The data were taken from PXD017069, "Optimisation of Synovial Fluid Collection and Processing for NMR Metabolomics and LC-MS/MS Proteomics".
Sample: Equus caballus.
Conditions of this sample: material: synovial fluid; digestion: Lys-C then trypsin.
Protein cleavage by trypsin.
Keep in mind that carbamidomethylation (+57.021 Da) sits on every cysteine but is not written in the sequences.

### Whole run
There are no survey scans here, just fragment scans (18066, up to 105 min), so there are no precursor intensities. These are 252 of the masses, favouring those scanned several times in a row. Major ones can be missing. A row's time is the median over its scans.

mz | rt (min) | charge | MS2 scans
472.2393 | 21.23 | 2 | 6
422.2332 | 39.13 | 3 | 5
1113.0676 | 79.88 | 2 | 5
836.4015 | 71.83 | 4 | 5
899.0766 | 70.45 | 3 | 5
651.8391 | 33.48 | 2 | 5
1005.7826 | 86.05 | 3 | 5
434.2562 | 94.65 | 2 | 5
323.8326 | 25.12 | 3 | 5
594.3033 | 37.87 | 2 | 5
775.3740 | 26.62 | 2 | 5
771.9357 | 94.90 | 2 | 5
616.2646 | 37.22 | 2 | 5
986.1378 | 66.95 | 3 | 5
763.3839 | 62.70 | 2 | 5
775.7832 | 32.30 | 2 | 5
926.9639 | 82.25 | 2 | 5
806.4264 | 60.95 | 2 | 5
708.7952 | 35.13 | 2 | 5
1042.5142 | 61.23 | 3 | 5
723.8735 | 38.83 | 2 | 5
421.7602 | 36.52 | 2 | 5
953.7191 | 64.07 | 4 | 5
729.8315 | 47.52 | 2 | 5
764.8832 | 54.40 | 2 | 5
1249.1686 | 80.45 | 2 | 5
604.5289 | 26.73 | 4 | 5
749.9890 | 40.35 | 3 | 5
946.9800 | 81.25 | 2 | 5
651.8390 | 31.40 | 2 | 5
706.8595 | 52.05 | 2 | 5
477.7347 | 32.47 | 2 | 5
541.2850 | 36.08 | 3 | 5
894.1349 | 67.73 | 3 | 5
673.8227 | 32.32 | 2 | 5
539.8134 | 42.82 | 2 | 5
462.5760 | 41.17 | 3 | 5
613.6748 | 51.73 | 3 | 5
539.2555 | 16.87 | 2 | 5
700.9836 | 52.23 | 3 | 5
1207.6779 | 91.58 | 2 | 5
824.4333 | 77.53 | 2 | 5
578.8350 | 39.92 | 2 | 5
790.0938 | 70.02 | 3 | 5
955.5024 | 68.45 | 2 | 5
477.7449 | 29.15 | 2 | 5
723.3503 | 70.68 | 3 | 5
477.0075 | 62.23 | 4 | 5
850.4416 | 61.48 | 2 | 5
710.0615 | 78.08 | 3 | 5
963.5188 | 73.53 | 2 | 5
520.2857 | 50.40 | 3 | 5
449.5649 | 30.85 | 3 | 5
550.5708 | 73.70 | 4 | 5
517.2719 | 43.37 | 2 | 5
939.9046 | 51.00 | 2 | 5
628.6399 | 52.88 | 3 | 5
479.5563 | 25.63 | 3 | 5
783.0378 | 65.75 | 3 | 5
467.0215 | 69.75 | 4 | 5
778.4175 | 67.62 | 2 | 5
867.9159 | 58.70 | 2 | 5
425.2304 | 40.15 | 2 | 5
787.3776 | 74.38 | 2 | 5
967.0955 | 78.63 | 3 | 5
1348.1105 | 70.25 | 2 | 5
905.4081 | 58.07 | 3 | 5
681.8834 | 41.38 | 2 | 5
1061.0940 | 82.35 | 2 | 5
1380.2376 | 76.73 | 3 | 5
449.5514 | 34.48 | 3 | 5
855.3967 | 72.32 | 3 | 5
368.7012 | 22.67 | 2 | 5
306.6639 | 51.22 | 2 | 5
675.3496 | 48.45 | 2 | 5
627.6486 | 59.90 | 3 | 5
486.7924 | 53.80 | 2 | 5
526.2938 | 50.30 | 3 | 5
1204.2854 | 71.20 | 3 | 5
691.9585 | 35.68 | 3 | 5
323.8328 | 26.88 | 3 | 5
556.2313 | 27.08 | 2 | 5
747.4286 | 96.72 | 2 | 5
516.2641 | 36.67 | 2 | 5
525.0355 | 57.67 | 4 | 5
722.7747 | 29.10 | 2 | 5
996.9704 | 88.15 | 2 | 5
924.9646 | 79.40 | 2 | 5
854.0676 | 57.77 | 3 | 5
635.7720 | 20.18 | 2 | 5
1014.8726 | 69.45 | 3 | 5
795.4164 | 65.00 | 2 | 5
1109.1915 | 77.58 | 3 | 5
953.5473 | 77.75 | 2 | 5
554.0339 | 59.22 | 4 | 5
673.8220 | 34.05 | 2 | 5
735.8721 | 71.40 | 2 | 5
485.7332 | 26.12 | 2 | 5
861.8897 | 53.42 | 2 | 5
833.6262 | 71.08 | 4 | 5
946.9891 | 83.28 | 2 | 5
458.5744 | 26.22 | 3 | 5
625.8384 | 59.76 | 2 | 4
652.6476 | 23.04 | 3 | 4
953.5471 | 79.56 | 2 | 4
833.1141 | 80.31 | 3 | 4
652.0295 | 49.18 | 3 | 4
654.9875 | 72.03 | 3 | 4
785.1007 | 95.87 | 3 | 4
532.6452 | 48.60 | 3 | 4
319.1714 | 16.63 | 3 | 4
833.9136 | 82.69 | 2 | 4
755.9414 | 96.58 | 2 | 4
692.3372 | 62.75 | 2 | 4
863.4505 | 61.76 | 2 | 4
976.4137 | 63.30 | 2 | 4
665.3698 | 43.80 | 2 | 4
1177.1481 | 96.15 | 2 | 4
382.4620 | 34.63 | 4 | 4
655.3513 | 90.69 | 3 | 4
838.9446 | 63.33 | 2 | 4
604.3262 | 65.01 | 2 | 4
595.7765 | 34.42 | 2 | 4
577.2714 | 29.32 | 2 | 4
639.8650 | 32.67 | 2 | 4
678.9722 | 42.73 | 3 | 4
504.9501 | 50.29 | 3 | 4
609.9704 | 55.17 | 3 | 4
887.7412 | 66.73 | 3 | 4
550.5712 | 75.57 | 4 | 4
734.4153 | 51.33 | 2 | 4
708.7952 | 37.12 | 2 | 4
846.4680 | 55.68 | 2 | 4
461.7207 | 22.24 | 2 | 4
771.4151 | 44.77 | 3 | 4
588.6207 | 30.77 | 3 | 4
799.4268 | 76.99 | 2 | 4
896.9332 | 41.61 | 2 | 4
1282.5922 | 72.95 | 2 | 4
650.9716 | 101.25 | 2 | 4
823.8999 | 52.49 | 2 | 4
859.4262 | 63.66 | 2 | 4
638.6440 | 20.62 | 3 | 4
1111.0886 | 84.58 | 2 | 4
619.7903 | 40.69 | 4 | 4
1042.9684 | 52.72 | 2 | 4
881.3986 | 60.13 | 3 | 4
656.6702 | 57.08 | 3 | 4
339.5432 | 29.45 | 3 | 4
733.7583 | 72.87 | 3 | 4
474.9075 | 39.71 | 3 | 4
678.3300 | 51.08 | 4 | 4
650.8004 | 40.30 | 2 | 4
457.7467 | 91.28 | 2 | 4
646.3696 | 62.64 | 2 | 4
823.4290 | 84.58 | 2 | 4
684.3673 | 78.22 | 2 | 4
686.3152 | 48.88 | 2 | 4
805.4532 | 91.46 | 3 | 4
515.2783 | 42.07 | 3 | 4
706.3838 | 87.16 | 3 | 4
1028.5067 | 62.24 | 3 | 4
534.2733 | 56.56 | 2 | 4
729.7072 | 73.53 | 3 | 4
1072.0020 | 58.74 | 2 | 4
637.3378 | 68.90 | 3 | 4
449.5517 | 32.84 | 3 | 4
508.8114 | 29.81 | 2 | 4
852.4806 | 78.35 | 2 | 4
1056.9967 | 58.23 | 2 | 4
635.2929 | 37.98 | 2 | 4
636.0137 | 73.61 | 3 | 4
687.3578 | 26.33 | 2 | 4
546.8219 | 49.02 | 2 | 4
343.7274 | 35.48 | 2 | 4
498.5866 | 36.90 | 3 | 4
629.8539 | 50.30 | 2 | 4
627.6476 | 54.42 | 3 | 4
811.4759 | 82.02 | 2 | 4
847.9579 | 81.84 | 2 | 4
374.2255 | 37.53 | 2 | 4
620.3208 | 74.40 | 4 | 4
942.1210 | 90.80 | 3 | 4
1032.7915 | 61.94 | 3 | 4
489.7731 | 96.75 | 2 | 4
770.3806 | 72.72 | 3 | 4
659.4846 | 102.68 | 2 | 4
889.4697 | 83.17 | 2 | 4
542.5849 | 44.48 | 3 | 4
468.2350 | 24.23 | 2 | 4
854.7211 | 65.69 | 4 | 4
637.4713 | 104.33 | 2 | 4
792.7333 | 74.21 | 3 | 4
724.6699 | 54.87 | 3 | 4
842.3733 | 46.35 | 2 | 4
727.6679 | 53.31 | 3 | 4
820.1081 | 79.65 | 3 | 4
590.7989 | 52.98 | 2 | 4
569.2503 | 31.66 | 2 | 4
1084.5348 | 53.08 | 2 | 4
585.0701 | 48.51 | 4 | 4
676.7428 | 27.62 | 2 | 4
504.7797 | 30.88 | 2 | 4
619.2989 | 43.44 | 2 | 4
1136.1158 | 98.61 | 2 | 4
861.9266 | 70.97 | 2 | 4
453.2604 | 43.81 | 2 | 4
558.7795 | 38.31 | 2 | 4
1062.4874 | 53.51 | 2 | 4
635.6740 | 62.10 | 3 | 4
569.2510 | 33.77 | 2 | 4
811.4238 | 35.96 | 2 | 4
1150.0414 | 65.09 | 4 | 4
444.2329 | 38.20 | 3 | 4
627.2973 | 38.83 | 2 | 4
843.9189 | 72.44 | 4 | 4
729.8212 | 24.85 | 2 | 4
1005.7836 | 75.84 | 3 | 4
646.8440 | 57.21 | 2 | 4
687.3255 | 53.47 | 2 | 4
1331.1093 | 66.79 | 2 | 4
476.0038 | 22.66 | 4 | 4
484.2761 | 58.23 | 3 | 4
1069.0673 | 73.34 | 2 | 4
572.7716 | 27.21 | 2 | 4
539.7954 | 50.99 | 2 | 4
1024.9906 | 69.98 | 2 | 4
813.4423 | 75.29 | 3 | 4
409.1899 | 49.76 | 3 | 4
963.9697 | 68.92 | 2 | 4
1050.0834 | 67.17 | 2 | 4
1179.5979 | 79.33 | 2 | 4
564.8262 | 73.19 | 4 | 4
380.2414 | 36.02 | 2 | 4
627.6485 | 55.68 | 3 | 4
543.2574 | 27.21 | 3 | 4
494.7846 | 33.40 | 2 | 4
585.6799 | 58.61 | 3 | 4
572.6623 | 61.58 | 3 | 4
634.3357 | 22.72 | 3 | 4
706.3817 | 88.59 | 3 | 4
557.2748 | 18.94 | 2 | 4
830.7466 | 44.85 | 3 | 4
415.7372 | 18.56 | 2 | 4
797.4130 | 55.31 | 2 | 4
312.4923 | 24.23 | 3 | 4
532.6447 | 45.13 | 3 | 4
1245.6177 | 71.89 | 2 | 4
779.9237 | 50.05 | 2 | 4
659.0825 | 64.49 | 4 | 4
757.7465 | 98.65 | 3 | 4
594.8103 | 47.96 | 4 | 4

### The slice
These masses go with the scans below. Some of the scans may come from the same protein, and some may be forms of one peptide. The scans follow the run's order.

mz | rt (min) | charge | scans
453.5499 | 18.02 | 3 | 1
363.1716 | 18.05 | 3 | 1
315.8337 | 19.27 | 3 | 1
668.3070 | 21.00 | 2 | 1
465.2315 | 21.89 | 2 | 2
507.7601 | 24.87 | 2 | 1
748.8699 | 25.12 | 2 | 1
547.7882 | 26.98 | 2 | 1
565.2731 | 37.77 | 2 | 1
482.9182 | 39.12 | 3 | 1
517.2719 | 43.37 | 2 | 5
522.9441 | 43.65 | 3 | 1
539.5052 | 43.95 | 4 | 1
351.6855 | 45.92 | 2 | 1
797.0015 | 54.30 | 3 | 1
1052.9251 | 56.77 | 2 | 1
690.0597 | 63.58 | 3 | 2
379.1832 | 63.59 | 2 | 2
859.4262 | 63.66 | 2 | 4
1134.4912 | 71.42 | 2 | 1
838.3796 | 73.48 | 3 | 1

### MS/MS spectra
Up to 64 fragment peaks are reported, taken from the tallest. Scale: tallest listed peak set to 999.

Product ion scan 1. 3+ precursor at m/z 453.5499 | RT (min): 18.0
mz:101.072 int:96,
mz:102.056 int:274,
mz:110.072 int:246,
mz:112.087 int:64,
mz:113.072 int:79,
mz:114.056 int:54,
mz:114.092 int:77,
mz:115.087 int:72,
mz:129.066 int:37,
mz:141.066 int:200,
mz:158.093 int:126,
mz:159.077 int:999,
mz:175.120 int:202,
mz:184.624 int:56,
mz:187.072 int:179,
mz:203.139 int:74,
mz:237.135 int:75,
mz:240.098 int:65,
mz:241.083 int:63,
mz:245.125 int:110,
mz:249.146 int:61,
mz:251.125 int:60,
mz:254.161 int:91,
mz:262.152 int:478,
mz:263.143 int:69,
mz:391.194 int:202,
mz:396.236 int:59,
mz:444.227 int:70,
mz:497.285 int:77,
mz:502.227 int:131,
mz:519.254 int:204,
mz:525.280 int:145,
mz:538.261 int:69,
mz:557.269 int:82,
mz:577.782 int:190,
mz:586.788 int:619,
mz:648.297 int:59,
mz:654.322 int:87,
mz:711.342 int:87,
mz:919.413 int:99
Fragment matches:
- y1 +R, 175.120
- y2 +S, 262.152
- y3 +E, 391.194
- y4 +Q, 519.254
- y5 +E, 648.297
- y8 +AAE, 919.413
- y9++ +R, 538.261
- y10++ +P, 586.788
- b2 +DA, 187.072
- b7, 711.342
- y1-NH3, 158.093
- y2-NH3, 245.125
- y4-NH3, 502.227
- y4-H2O++, 251.125
- y10-H2O++, 577.782
- a2, 159.077
- int(PR), 254.161
- int(APRA), 396.236
- int(PRAAE), 525.280
- int(PRAAEE), 654.322
- Q immonium, 101.072
- E immonium, 102.056
- R-NH3 immonium, 112.087
Top hit: DAPRAAEEQESR, 99%
Source protein: C4a anaphylatoxin (LOC100059239, A0A9L0R7H5)

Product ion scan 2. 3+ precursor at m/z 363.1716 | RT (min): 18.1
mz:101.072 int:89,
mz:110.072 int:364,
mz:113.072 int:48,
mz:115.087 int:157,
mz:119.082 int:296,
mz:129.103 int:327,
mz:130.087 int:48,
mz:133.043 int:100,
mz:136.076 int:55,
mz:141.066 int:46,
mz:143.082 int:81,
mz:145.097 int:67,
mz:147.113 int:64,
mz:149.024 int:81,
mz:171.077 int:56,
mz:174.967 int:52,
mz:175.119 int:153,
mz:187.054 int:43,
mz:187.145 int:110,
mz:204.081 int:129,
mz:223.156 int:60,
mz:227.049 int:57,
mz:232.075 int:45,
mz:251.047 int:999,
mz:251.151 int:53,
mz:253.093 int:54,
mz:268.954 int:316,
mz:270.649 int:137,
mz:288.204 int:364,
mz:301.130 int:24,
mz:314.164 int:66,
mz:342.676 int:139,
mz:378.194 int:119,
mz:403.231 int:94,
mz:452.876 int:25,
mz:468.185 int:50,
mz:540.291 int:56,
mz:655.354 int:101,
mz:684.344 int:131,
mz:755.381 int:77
Fragment matches:
- y1 +R, 175.119
- y2 +L, 288.204
- y3 +D, 403.231
- y4 +H, 540.291
- y4++, 270.649
- y5++ +S, 314.164
- y6 +G, 684.344
- y6++, 342.676
- y7 +A, 755.381
- y7++, 378.194
- H immonium, 110.072
- C(cam) immonium, 133.043
Top hit: TCAAGSHDLR, 99%
Source protein: Multiple inositol polyphosphate phosphatase 1 (MINPP1, A0A9L0TIY7)

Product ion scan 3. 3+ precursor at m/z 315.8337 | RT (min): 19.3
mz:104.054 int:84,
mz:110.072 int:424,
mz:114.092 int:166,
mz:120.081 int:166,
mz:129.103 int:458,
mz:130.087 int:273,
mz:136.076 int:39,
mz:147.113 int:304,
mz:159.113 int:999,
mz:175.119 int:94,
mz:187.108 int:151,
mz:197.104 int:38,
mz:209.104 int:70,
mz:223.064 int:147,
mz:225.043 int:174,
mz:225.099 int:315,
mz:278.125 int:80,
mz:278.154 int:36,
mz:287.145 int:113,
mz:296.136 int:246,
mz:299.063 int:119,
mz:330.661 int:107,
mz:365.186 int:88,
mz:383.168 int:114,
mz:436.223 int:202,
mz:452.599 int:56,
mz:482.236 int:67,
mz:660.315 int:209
Fragment matches:
- y1 +K, 147.113
- y2 +M, 278.154
- y3 +S, 365.186
- y4 +A, 436.223
- y5++ +H, 287.145
- y6 +S, 660.315
- y6++, 330.661
- b2 +VS, 187.108
- y1-H2O, 129.103
- y1-NH3, 130.087
- a2, 159.113
- int(SH-CO), 197.104
- int(HA), 209.104
- int(SH), 225.099
- int(SHA-H2O), 278.125
- int(SHA), 296.136
- int(SHAS), 383.168
- M immonium, 104.054
- H immonium, 110.072
Top hit: VSVSHASMK, 99%
Source protein: Coagulation factor IX (F9, F6RFT9)

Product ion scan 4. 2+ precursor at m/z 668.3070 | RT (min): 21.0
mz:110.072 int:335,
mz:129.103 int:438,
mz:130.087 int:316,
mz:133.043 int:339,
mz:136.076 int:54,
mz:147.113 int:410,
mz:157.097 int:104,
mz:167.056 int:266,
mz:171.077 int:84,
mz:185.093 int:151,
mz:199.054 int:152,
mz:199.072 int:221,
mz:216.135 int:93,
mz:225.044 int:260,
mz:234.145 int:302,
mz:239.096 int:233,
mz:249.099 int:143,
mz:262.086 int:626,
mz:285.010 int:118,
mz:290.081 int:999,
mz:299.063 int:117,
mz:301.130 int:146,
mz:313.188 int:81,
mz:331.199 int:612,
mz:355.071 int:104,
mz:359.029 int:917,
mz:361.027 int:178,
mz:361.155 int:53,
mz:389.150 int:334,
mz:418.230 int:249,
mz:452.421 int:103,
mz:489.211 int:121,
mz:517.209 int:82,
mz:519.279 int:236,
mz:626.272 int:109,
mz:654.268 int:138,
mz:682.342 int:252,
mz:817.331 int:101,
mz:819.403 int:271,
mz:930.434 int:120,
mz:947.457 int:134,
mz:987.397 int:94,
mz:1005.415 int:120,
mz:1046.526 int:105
Fragment matches:
- y1 +K, 147.113
- y2 +S, 234.145
- y3 +P, 331.199
- y4 +S, 418.230
- y5 +T, 519.279
- y6 +Y, 682.342
- y7 +H, 819.403
- y8 +Q, 947.457
- y9 +V, 1046.526
- b2 +CE, 290.081
- b3 +V, 389.150
- b4 +Q, 517.209
- b5 +H, 654.268
- b6 +Y, 817.331
- b8 +TS, 1005.415
- y1-H2O, 129.103
- y1-NH3, 130.087
- y2-H2O, 216.135
- y3-H2O, 313.188
- y8-NH3, 930.434
- b8-H2O, 987.397
- a1, 133.043
- a2, 262.086
- a3, 361.155
- a4, 489.211
- a5, 626.272
- int(SP-CO), 157.097
- int(SP), 185.093
- int(HY), 301.130
- H immonium, 110.072
- Y immonium, 136.076
Top hit: CEVQHYTSPSK, 99%
Source protein: Ig-like domain-containing protein (A0A9L0SDG9)

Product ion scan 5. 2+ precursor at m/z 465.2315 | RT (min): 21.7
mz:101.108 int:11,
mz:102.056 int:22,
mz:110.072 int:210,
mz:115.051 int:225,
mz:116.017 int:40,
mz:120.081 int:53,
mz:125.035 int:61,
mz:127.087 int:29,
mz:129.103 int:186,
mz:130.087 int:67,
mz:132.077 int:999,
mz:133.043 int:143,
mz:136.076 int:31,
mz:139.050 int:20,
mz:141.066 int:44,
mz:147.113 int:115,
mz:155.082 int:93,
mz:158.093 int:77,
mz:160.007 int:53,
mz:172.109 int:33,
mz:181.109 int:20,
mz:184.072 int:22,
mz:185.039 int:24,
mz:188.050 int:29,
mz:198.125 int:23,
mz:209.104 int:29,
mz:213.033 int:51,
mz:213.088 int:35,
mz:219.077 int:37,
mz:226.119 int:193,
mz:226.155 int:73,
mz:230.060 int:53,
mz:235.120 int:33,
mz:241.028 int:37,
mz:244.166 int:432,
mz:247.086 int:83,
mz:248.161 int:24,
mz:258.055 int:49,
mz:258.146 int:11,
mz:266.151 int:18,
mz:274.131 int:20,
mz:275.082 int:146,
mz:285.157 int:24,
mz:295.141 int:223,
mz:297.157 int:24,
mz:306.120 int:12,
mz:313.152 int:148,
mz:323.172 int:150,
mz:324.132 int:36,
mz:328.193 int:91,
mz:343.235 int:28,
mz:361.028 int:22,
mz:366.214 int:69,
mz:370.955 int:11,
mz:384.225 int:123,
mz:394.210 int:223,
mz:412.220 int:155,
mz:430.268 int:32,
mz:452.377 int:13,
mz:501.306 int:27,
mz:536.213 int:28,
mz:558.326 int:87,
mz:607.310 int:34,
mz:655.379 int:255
Fragment matches:
- y1 +K, 147.113
- y2 +P, 244.166
- y3 +V, 343.235
- y4 +S, 430.268
- y5 +A, 501.306
- y6 +G, 558.326
- y7 +P, 655.379
- y7++, 328.193
- b2 +NC, 275.082
- y1-H2O, 129.103
- y1-NH3, 130.087
- y2-H2O, 226.155
- b2-NH3, 258.055
- a2, 247.086
- int(PGA), 226.119
- int(ASV), 258.146
- int(PGAS), 313.152
- int(PGASV), 412.220
- K immonium, 101.108
- C(cam) immonium, 133.043
Top hit: NCPGASVPK, 99%
Source protein: Collagen type I alpha 1 chain (COL1A1, A0A9L0RB71)

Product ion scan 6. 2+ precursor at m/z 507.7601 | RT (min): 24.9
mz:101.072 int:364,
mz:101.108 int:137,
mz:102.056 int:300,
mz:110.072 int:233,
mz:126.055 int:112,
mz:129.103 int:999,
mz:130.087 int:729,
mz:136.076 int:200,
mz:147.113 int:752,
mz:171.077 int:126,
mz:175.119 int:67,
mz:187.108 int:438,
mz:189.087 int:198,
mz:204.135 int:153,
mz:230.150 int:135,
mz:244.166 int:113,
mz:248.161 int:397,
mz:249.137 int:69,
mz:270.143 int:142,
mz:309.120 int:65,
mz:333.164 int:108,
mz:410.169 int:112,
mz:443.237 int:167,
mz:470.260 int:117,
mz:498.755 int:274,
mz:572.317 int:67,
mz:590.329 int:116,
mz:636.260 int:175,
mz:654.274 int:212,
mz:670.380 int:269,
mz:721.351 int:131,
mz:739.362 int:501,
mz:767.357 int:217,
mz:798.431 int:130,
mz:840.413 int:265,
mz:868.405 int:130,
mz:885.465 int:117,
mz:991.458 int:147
Fragment matches: no ion series assigned
Top hit: unassigned

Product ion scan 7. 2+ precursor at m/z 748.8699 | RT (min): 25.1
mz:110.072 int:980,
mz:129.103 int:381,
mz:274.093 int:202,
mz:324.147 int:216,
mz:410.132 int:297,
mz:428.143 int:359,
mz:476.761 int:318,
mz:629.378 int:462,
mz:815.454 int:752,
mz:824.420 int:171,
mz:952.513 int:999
Fragment matches:
- y5, 629.378
- y6 +W, 815.454
- y7 +H, 952.513
- y7++, 476.761
- y1-H2O, 129.103
- b4-H2O, 428.143
- int(HW), 324.147
- H immonium, 110.072
Top hit: EDNSVHWTRPQK, 90%
Source protein: Alpha-2-macroglobulin (A2M, F6RI47)

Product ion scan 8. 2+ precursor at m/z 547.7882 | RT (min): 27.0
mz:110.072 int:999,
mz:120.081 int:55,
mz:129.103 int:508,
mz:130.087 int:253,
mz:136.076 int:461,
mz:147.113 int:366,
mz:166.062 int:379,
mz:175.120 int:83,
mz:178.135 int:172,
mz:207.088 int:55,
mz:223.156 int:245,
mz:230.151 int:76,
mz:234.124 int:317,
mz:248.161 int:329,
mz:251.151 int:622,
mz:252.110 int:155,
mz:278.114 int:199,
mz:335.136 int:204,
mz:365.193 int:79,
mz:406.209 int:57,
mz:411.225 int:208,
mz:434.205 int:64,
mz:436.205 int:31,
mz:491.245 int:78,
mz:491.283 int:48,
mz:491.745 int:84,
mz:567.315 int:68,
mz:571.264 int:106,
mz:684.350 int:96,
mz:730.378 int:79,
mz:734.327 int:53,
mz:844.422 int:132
Fragment matches:
- y1 +K, 147.113
- y2 +T, 248.161
- y3 +Y, 411.225
- y5 +GV, 567.315
- y6 +Y, 730.378
- y7 +N, 844.422
- y8++ +H, 491.245
- b2 +LH, 251.151
- b3 +N, 365.193
- b6 +YGV, 684.350
- y1-H2O, 129.103
- y1-NH3, 130.087
- y2-H2O, 230.151
- a2, 223.156
- int(HN), 252.110
- int(NY), 278.114
- int(NYG), 335.136
- int(NYGV), 434.205
- H immonium, 110.072
- Y immonium, 136.076
- y8++ iso1, 491.745
Top hit: LHNYGVYTK, 99%
Source protein: Vitamin K-dependent protein C (PROC, A0A3Q2HDL4)

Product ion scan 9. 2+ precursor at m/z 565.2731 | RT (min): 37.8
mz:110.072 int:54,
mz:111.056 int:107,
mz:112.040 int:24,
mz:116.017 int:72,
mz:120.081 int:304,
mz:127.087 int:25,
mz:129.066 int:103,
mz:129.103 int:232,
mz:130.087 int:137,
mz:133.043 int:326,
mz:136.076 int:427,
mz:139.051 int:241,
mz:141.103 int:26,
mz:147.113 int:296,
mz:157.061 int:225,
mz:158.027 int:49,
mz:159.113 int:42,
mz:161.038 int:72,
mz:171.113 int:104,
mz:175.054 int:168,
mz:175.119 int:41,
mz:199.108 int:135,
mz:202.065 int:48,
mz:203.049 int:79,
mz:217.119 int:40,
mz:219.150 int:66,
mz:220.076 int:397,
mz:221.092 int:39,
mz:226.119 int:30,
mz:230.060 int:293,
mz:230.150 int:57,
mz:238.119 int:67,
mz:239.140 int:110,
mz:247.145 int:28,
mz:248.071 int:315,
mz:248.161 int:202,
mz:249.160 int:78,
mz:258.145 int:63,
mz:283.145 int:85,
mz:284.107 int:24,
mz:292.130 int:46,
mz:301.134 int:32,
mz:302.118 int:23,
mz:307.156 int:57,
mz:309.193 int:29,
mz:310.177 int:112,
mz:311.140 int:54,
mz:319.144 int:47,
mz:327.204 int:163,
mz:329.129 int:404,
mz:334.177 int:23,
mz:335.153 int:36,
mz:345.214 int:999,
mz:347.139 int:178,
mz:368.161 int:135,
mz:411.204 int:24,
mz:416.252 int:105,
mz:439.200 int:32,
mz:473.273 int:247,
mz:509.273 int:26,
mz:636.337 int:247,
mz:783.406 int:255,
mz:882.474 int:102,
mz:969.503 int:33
Fragment matches:
- y1 +K, 147.113
- y2 +T, 248.161
- y3 +P, 345.214
- y4 +A, 416.252
- y5 +G, 473.273
- y6 +Y, 636.337
- y7 +F, 783.406
- y8 +V, 882.474
- y9 +S, 969.503
- b2 +CS, 248.071
- b3 +V, 347.139
- y1-H2O, 129.103
- y1-NH3, 130.087
- y2-H2O, 230.150
- y3-H2O, 327.204
- b2-H2O, 230.060
- b3-H2O, 329.129
- a1, 133.043
- a2, 220.076
- a3, 319.144
- int(GA), 129.066
- int(PT-CO), 171.113
- int(PT), 199.108
- int(VF-CO), 219.150
- int(YG), 221.092
- int(GAP), 226.119
- int(VF), 247.145
- int(FY-CO), 283.145
- int(YGA), 292.130
- int(FY), 311.140
- int(SVF), 334.177
- int(FYG), 368.161
- int(FYGA), 439.200
- F immonium, 120.081
- Y immonium, 136.076
Top hit: CSVFYGAPTK, 99%
Source protein: C4a anaphylatoxin (LOC100059239, A0A9L0R7H5)

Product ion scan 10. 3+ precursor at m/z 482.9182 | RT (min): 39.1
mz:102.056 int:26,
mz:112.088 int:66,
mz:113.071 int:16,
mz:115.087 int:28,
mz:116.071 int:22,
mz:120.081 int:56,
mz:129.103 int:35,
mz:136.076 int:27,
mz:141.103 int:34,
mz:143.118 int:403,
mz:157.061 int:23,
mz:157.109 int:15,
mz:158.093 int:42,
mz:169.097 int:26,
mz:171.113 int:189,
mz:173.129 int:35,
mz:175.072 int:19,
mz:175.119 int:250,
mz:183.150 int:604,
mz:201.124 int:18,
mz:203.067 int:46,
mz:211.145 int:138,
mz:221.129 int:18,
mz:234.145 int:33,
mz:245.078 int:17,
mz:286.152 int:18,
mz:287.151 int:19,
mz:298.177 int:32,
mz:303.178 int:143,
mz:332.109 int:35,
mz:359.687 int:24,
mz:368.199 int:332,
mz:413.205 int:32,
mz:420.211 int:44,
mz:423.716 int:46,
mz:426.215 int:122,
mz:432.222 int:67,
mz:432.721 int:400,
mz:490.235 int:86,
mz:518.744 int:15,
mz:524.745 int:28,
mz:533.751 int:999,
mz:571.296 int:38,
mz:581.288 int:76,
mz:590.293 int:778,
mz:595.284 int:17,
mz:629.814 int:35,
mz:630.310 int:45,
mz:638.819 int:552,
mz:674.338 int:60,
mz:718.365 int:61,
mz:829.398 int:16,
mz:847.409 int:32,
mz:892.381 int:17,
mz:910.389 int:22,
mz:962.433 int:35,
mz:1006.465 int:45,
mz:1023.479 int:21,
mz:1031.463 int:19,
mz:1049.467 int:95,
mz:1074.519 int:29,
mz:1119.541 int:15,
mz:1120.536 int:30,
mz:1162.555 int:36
Fragment matches:
- y1 +R, 175.119
- y3 +GA, 303.178
- y4 +E, 432.222
- y6++ +FR, 368.199
- y7++ +E, 432.721
- y8++ +D, 490.235
- y9++ +S, 533.751
- y10++ +L, 590.293
- y11++ +P, 638.819
- y11+++, 426.215
- y12++ +A, 674.338
- b2 +VA, 171.113
- y1-H2O, 157.109
- y1-NH3, 158.093
- y3-NH3, 286.152
- y5-NH3, 571.296
- y6-NH3, 718.365
- y6-NH3++, 359.687
- y7-NH3, 847.409
- y7-H2O++, 423.716
- y8-NH3, 962.433
- y9-NH3, 1049.467
- y9-H2O++, 524.745
- y10-NH3, 1162.555
- y10-H2O++, 581.288
- y11-H2O++, 629.814
- y11-NH3++, 630.310
- a2, 143.118
- int(AP-CO), 141.103
- int(AP), 169.097
- int(LS-CO), 173.129
- int(SD-CO), 175.072
- int(PL-CO), 183.150
- int(LS), 201.124
- int(SD), 203.067
- int(PL), 211.145
- int(DE), 245.078
- int(PLS), 298.177
- int(SDE), 332.109
- int(PLSD), 413.205
- E immonium, 102.056
- R-NH3 immonium, 112.088
- F immonium, 120.081
Top hit: VAPLSDEFREGAR, 99%
Source protein: Apolipoprotein A-I (APOA1, A0A3Q2KK07)

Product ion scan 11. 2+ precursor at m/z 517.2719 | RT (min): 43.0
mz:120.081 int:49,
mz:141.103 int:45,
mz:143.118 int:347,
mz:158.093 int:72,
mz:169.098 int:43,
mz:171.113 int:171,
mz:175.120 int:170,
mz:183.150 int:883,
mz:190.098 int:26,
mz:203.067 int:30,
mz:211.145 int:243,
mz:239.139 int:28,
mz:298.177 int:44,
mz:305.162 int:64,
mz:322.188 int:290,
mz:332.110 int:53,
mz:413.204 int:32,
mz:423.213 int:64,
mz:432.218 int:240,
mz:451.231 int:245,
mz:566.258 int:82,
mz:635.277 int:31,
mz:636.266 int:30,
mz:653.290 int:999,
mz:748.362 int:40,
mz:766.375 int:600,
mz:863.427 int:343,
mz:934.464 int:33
Relative to scan 10, this peptide measures about 413.20 Da lighter. Shared peaks include that scan's b2 and y1. Moved by the same mass, divided by the ion's charge: that scan's y11++ to 432.218 (y7++ here).
Fragment matches:
- y1 +R, 175.120
- y2 +F, 322.188
- y3 +E, 451.231
- y4 +D, 566.258
- y5 +S, 653.290
- y6 +L, 766.375
- y7 +P, 863.427
- y7++, 432.218
- y8 +A, 934.464
- b2 +VA, 171.113
- y1-NH3, 158.093
- y2-NH3, 305.162
- y5-H2O, 635.277
- y5-NH3, 636.266
- y6-H2O, 748.362
- y7-H2O++, 423.213
- a2, 143.118
- int(AP-CO), 141.103
- int(AP), 169.098
- int(PL-CO), 183.150
- int(SD), 203.067
- int(PL), 211.145
- int(PLS), 298.177
- int(SDE), 332.110
- int(PLSD), 413.204
- F immonium, 120.081
Top hit: VAPLSDEFR, 99%
Source protein: Apolipoprotein A-I (APOA1, A0A3Q2KK07)

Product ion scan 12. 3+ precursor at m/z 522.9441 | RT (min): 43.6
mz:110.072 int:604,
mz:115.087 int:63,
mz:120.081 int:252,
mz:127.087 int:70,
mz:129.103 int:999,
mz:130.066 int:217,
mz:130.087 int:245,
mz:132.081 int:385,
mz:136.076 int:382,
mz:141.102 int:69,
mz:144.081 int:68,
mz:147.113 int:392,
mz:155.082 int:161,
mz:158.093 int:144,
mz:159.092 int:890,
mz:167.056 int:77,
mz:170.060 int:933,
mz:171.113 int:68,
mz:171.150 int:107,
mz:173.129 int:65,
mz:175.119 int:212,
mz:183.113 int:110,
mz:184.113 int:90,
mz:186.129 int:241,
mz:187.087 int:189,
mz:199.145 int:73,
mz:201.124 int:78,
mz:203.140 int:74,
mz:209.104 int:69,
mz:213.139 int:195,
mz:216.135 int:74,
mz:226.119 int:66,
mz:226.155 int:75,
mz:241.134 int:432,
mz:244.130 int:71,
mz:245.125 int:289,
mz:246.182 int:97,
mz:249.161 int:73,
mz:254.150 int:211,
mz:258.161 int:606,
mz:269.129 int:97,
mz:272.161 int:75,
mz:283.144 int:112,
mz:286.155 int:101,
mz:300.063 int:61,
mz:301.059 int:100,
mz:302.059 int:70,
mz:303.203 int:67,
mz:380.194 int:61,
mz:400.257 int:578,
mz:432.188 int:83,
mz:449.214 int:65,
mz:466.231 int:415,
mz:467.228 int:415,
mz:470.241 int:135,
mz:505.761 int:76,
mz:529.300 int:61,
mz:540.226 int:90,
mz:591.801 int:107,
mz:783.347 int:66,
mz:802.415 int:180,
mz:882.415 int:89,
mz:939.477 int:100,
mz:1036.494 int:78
Fragment matches:
- y1 +K, 147.113
- y2 +V, 246.182
- y3 +G, 303.203
- y4 +P, 400.257
- y5 +E, 529.300
- y7 +CI, 802.415
- y8 +H, 939.477
- y8++, 470.241
- y9++ +A, 505.761
- y11++ +TA, 591.801
- b2 +WV, 286.155
- y1-H2O, 129.103
- y1-NH3, 130.087
- a2, 258.161
- int(TAA-H2O), 226.119
- int(TAA), 244.130
- int(PGV), 254.150
- int(VTA), 272.161
- int(HCIE), 540.226
- H immonium, 110.072
- W immonium, 159.092
Top hit: WVVTAAHCIEPGVK, 99%
Source protein: Coagulation factor IX (F9, F6RFT9)

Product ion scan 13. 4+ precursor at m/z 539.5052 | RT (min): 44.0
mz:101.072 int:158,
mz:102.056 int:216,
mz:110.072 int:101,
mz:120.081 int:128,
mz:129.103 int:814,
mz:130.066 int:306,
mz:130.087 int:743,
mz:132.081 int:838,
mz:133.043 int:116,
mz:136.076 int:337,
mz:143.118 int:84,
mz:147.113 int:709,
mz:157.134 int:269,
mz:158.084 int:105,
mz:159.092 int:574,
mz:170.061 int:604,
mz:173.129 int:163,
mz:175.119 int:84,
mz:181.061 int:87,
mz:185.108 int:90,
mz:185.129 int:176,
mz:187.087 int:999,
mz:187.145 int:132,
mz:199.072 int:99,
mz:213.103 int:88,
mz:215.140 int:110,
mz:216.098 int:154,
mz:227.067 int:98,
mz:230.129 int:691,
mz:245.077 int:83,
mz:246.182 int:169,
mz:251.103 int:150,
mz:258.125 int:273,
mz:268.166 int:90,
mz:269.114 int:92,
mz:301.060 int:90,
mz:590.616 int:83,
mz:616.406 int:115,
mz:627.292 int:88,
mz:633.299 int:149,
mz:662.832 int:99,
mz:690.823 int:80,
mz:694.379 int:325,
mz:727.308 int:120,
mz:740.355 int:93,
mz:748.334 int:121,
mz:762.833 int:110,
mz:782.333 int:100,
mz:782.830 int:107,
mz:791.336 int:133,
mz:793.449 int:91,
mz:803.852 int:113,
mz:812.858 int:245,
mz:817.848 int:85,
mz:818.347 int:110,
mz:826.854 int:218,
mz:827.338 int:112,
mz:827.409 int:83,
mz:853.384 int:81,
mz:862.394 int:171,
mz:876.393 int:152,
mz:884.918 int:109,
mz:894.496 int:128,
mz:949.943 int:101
Fragment matches:
- y1 +K, 147.113
- y2 +V, 246.182
- y10++, 662.832
- y13++ +TLD, 827.409
- y14++ +D, 884.918
- y15+++ +E, 633.299
- b2 +AW, 258.125
- b12++, 791.336
- y1-H2O, 129.103
- y1-NH3, 130.087
- y14-NH3++, 876.393
- b12-H2O++, 782.333
- b12-NH3++, 782.830
- a2, 230.129
- Q immonium, 101.072
- E immonium, 102.056
- C(cam) immonium, 133.043
- Y immonium, 136.076
- W immonium, 159.092
Top hit: AWEDTLDRYCDREQAVK, 90%
Source protein: Extracellular matrix protein 1 (ECM1, F6QYS3)

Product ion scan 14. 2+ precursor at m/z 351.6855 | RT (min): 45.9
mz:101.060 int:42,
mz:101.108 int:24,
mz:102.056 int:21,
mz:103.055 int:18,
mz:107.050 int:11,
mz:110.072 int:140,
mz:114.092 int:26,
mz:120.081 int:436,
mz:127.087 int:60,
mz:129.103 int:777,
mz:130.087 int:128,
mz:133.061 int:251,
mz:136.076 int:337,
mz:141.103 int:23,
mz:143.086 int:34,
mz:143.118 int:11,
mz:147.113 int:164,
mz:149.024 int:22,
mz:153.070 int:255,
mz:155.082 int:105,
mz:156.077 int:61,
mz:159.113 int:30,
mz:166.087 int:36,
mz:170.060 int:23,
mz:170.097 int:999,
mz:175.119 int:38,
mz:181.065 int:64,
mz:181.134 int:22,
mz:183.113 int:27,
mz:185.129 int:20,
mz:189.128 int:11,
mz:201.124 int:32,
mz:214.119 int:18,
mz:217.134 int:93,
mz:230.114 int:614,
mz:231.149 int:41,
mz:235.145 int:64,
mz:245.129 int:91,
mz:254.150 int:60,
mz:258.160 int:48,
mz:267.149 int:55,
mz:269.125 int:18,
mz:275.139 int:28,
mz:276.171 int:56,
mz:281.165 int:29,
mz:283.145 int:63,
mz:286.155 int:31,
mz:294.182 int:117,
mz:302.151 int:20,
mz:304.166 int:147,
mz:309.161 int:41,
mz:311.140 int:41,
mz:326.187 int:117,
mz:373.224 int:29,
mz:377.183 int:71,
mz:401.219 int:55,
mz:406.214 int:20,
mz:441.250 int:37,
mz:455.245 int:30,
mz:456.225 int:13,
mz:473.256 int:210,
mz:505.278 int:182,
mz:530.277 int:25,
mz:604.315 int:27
Fragment matches: no ion series assigned
Top hit: no reliable match

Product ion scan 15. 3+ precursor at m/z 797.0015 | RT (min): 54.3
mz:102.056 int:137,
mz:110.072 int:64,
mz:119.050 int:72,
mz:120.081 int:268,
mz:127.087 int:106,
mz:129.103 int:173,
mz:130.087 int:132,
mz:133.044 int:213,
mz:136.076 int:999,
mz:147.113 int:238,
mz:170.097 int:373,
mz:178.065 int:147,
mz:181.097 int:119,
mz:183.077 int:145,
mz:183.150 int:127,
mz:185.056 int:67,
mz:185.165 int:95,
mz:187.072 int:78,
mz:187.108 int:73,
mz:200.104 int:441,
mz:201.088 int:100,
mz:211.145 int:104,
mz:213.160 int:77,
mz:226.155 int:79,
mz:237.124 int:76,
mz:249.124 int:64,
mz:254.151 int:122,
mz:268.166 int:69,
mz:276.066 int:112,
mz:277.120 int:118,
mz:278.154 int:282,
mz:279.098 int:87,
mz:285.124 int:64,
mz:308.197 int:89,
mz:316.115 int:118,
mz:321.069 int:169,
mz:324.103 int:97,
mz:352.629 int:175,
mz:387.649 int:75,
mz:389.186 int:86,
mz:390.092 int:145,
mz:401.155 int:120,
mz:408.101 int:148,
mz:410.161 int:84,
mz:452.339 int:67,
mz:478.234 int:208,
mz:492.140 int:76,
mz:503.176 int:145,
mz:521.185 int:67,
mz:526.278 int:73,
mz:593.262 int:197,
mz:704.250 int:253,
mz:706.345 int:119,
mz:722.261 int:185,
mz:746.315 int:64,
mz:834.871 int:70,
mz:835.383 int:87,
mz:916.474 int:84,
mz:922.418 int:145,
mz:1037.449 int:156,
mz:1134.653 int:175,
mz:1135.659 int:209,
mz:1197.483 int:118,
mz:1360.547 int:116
Fragment matches:
- y1 +K, 147.113
- y2 +M, 278.154
- y4 +AE, 478.234
- y5 +D, 593.262
- y6 +I, 706.345
- y7 +E, 835.383
- y8 +S, 922.418
- y9 +D, 1037.449
- y10 +C, 1197.483
- y11 +Y, 1360.547
- b2 +CC, 321.069
- b3 +S, 408.101
- b4 +I, 521.185
- b6 +NS, 722.261
- y1-H2O, 129.103
- y1-NH3, 130.087
- y3-H2O, 389.186
- b3-H2O, 390.092
- b4-H2O, 503.176
- b6-H2O, 704.250
- a1, 133.044
- int(AE-H2O), 183.077
- int(PL-CO), 183.150
- int(DA), 187.072
- int(AE), 201.088
- int(PL), 211.145
- int(CD), 276.066
- int(PPL), 308.197
- int(DAE), 316.115
- int(YC), 324.103
- int(CDSE), 492.140
- int(PPLYCD), 746.315
- E immonium, 102.056
- Y immonium, 136.076
Top hit: CCSINSPPLYCDSEIDAEMK, 99%
Source protein: Vitamin D-binding protein (GC, F6T0P6)

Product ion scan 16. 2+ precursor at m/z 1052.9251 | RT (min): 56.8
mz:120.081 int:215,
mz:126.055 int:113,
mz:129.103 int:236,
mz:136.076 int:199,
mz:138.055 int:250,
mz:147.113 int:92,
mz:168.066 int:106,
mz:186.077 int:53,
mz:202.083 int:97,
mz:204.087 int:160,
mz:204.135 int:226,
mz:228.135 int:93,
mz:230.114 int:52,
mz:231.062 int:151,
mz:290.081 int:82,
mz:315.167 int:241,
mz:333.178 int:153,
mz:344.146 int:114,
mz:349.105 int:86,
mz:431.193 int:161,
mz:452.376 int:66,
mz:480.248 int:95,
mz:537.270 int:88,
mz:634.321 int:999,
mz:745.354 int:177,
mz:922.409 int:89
Fragment matches:
- y1 +K, 147.113
- y2 +G, 204.135
- y3 +E, 333.178
- y4 +F, 480.248
- y5 +G, 537.270
- y6 +P, 634.321
- y8 +CQ, 922.409
- b2 +DD, 231.062
- b3 +I, 344.146
- y1-H2O, 129.103
- y3-H2O, 315.167
- y7-NH3, 745.354
- int(NS), 202.083
- int(IN), 228.135
- int(EC), 290.081
- int(PGFE), 431.193
- F immonium, 120.081
- Y immonium, 136.076
Top hit: DDINSYECWCQPGFEGK, 99%
Source protein: Coagulation factor IX (F9, F6RFT9)

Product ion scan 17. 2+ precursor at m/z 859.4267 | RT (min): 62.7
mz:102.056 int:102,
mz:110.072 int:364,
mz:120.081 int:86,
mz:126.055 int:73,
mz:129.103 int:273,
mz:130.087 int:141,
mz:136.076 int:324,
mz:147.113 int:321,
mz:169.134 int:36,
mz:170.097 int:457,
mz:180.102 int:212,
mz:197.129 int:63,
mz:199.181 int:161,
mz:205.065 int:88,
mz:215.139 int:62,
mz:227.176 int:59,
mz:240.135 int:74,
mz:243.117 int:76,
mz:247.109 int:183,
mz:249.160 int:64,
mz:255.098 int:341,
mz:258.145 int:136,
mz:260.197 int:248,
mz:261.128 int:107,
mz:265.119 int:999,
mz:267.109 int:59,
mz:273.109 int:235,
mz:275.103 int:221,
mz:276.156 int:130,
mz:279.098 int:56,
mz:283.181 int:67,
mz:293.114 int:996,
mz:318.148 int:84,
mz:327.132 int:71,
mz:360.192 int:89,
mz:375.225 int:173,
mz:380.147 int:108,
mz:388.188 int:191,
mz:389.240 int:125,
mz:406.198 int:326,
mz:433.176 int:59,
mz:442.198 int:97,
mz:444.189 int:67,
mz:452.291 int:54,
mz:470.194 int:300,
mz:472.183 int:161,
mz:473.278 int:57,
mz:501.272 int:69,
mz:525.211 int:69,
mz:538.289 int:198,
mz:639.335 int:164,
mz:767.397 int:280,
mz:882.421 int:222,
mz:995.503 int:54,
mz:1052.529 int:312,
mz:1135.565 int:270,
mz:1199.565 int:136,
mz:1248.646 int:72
Fragment matches:
- y1 +K, 147.113
- y2 +L, 260.197
- y3 +D, 375.225
- y4 +Y, 538.289
- y5 +T, 639.335
- y7 +GA, 767.397
- y8 +D, 882.421
- y9 +L, 995.503
- y10 +G, 1052.529
- y11 +M[Oxidation], 1199.565
- b2 +EY, 293.114
- b3 +L, 406.198
- y1-H2O, 129.103
- y1-NH3, 130.087
- y11-CH4SO, 1135.565
- y12-CH4SO, 1248.646
- b2-H2O, 275.103
- b3-H2O, 388.188
- b4-H2O, 501.272
- a1, 102.056
- a2, 265.119
- int(LI-CO), 199.181
- int(M[Oxidation]G), 205.065
- int(LI), 227.176
- int(IM[Oxidation]), 261.128
- int(YD), 279.098
- int(IM[Oxidation]G), 318.148
- int(TYD), 380.147
- int(M[Oxidation]GLD), 433.176
- Y immonium, 136.076
Top hit: EYLIM[Oxidation]GLDGATYDLK, 99%
Source protein: C4a anaphylatoxin (LOC100059239, A0A9L0R7H5)

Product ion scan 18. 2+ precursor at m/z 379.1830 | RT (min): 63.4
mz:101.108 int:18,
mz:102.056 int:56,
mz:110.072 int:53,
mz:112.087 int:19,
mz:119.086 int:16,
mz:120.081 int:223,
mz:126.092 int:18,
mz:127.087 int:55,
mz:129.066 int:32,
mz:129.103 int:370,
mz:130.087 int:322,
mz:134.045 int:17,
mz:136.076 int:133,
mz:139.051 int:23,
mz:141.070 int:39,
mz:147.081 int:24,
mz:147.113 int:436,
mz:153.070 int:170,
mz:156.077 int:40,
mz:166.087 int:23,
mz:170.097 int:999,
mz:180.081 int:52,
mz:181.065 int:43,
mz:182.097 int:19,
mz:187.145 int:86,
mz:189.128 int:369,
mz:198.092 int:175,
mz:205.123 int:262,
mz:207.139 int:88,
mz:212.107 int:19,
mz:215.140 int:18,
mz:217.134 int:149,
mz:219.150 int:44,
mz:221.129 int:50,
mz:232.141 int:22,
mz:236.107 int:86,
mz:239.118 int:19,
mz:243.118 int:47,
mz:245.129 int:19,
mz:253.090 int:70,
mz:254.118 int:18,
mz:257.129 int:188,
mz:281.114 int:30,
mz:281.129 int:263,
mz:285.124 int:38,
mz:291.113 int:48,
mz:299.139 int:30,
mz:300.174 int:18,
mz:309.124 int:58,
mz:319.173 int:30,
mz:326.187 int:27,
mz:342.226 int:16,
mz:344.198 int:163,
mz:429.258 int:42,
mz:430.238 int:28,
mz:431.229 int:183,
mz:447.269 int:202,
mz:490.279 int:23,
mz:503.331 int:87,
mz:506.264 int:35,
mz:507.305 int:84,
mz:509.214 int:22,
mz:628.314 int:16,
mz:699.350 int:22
Fragment matches: no ion series assigned
Top hit: no peptide assigned

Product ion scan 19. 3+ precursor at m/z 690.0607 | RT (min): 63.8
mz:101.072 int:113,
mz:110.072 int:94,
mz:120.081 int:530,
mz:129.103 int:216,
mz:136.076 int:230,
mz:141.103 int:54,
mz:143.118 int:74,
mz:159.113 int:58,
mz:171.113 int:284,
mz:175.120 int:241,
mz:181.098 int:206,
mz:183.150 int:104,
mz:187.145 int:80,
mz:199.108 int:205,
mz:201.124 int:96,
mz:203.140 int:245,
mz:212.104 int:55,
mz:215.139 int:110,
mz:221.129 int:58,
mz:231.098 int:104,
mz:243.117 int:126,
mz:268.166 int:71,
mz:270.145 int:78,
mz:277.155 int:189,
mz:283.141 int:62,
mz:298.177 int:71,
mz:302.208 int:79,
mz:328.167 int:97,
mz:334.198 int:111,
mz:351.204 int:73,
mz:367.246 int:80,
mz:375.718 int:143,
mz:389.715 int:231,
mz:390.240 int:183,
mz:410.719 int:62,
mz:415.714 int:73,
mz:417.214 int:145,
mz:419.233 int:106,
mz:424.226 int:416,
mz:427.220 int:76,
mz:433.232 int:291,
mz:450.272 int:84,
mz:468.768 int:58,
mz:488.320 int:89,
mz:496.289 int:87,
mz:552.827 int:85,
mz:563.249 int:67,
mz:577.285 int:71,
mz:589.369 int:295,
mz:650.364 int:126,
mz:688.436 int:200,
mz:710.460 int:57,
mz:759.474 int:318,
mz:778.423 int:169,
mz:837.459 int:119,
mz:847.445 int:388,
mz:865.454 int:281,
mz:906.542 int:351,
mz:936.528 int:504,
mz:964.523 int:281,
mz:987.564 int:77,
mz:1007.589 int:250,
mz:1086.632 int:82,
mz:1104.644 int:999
Fragment matches:
- y1 +R, 175.120
- y4 +SLL, 488.320
- y5 +T, 589.369
- y6 +V, 688.436
- y7 +A, 759.474
- y8 +F, 906.542
- y9 +T, 1007.589
- y10 +P, 1104.644
- y10++, 552.827
- b3 +PLR, 367.246
- b4 +E, 496.289
- b6 +PG, 650.364
- b7 +Q, 778.423
- b7++, 389.715
- b8 +S, 865.454
- b8++, 433.232
- b9 +V, 964.523
- y10-H2O, 1086.632
- b8-H2O, 847.445
- b8-H2O++, 424.226
- a2, 183.150
- a8, 837.459
- a9, 936.528
- int(AV-CO), 143.118
- int(AV), 171.113
- int(PT-H2O), 181.098
- int(PT), 199.108
- int(VT), 201.124
- int(PGQ), 283.141
- int(VPT), 298.177
- int(PTFA), 417.214
- Q immonium, 101.072
- F immonium, 120.081
Top hit: PLREPGQSVPTFAVTSLLR, 99%
Source protein: Ig-like domain-containing protein (A0A9L0SDG9)

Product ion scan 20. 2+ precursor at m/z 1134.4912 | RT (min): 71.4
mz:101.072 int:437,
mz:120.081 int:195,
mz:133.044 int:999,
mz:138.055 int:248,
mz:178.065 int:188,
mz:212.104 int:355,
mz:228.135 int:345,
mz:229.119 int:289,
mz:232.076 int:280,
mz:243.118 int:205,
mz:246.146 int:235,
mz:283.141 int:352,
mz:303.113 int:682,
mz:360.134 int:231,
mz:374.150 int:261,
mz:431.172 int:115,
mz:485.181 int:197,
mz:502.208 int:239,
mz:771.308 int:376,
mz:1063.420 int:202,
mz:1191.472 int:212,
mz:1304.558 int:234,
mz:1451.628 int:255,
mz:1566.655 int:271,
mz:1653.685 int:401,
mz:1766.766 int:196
Fragment matches:
- y2 +QV, 246.146
- y9, 1063.420
- y10 +Q, 1191.472
- y11 +L, 1304.558
- y12 +F, 1451.628
- y13 +D, 1566.655
- y14 +S, 1653.685
- y15 +L, 1766.766
- b3 +AAC, 303.113
- b4 +A, 374.150
- b5 +Q, 502.208
- y2-H2O, 228.135
- y2-NH3, 229.119
- b5-NH3, 485.181
- int(AC), 232.076
- int(CAQ), 360.134
- int(ACAQ), 431.172
- Q immonium, 101.072
- F immonium, 120.081
- C(cam) immonium, 133.044
Top hit: AACAQLSDFLQEYGTQGCQV and a sodium ion in place of a proton (+21.982 Da), position not fixed by the fragments, 90%
Source protein: C4a anaphylatoxin (LOC100059239, A0A9L0R7H5)

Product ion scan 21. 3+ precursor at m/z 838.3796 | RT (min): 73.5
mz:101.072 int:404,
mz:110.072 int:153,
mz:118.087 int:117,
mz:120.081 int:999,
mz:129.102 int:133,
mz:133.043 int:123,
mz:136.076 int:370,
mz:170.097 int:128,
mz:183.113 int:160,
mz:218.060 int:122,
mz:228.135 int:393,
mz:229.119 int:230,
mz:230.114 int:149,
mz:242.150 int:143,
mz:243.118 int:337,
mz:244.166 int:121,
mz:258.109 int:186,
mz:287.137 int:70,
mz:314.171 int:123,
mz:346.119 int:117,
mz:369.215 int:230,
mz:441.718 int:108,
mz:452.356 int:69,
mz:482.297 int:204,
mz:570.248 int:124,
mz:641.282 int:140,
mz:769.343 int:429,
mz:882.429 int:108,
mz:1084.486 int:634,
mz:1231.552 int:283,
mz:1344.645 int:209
Fragment matches:
- y1 +V, 118.087
- b5, 570.248
- b6 +A, 641.282
- b7 +Q, 769.343
- b8 +L, 882.429
- b8++, 441.718
- b10 +SD, 1084.486
- b11 +F, 1231.552
- b12 +L, 1344.645
- y2-H2O, 228.135
- y2-NH3, 229.119
- int(GC), 218.060
- int(TQ), 230.114
- int(QL), 242.150
- int(QE), 258.109
- int(GTQ), 287.137
- int(QGC), 346.119
- Q immonium, 101.072
- F immonium, 120.081
- C(cam) immonium, 133.043
- Y immonium, 136.076
Top hit: [Gln->pyro-Glu]-QRAACAQLSDFLQEYGTQGCQV, 90%
Source protein: C4a anaphylatoxin (LOC100059239, A0A9L0R7H5)

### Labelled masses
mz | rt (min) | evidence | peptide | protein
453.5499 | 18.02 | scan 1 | DAPRAAEEQESR | C4a anaphylatoxin (A0A9L0R7H5)
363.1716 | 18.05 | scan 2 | TCAAGSHDLR | MINPP1
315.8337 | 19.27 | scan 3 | VSVSHASMK | Coagulation factor IX (F6RFT9)
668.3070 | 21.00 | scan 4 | CEVQHYTSPSK | Ig-like domain-containing protein (A0A9L0SDG9)
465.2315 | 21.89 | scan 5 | NCPGASVPK | COL1A1
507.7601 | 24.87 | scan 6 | no label | -
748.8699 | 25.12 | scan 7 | EDNSVHWTRPQK | A2M
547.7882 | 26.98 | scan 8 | LHNYGVYTK | PROC
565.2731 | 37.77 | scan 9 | CSVFYGAPTK | C4a anaphylatoxin (A0A9L0R7H5)
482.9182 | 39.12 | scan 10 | VAPLSDEFREGAR | APOA1
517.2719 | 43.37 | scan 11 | VAPLSDEFR | APOA1
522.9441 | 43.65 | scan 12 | WVVTAAHCIEPGVK | Coagulation factor IX (F6RFT9)
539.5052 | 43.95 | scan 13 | AWEDTLDRYCDREQAVK | ECM1
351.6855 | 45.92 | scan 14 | no label | -
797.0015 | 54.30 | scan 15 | CCSINSPPLYCDSEIDAEMK | Vitamin D-binding protein (F6T0P6)
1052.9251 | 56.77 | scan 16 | DDINSYECWCQPGFEGK | Coagulation factor IX (F6RFT9)
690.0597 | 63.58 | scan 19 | PLREPGQSVPTFAVTSLLR | Ig-like domain-containing protein (A0A9L0SDG9)
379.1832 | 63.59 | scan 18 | no label | -
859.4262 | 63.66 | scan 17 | EYLIM[Oxidation]GLDGATYDLK | C4a anaphylatoxin (A0A9L0R7H5)
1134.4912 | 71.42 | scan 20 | AACAQLSDFLQEYGTQGCQV plus a sodium ion in place of a proton (+21.982 Da), site not determined | C4a anaphylatoxin (A0A9L0R7H5)
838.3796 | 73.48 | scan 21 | [Gln->pyro-Glu]-QRAACAQLSDFLQEYGTQGCQV | C4a anaphylatoxin (A0A9L0R7H5)

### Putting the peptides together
- Scans 1, 9, 17, 20 and 21: 5 peptides of C4a anaphylatoxin (LOC100059239, A0A9L0R7H5). These scans cover residues 1454-1465, 1566-1575, 1682-1696 and 1723-1744 of its 1744 residues.
- Scans 3, 12 and 16: 3 peptides of Coagulation factor IX (F9, F6RFT9). These scans cover residues 110-126, 181-189 and 257-270 of its 457 residues.
- Scans 4 and 19: 2 peptides of Ig-like domain-containing protein (A0A9L0SDG9). These scans cover residues 124-134 and 313-331 of its 385 residues.
- Scans 10 and 11: 2 peptides of Apolipoprotein A-I (APOA1, A0A3Q2KK07). These scans cover residues 120-132 of its 244 residues.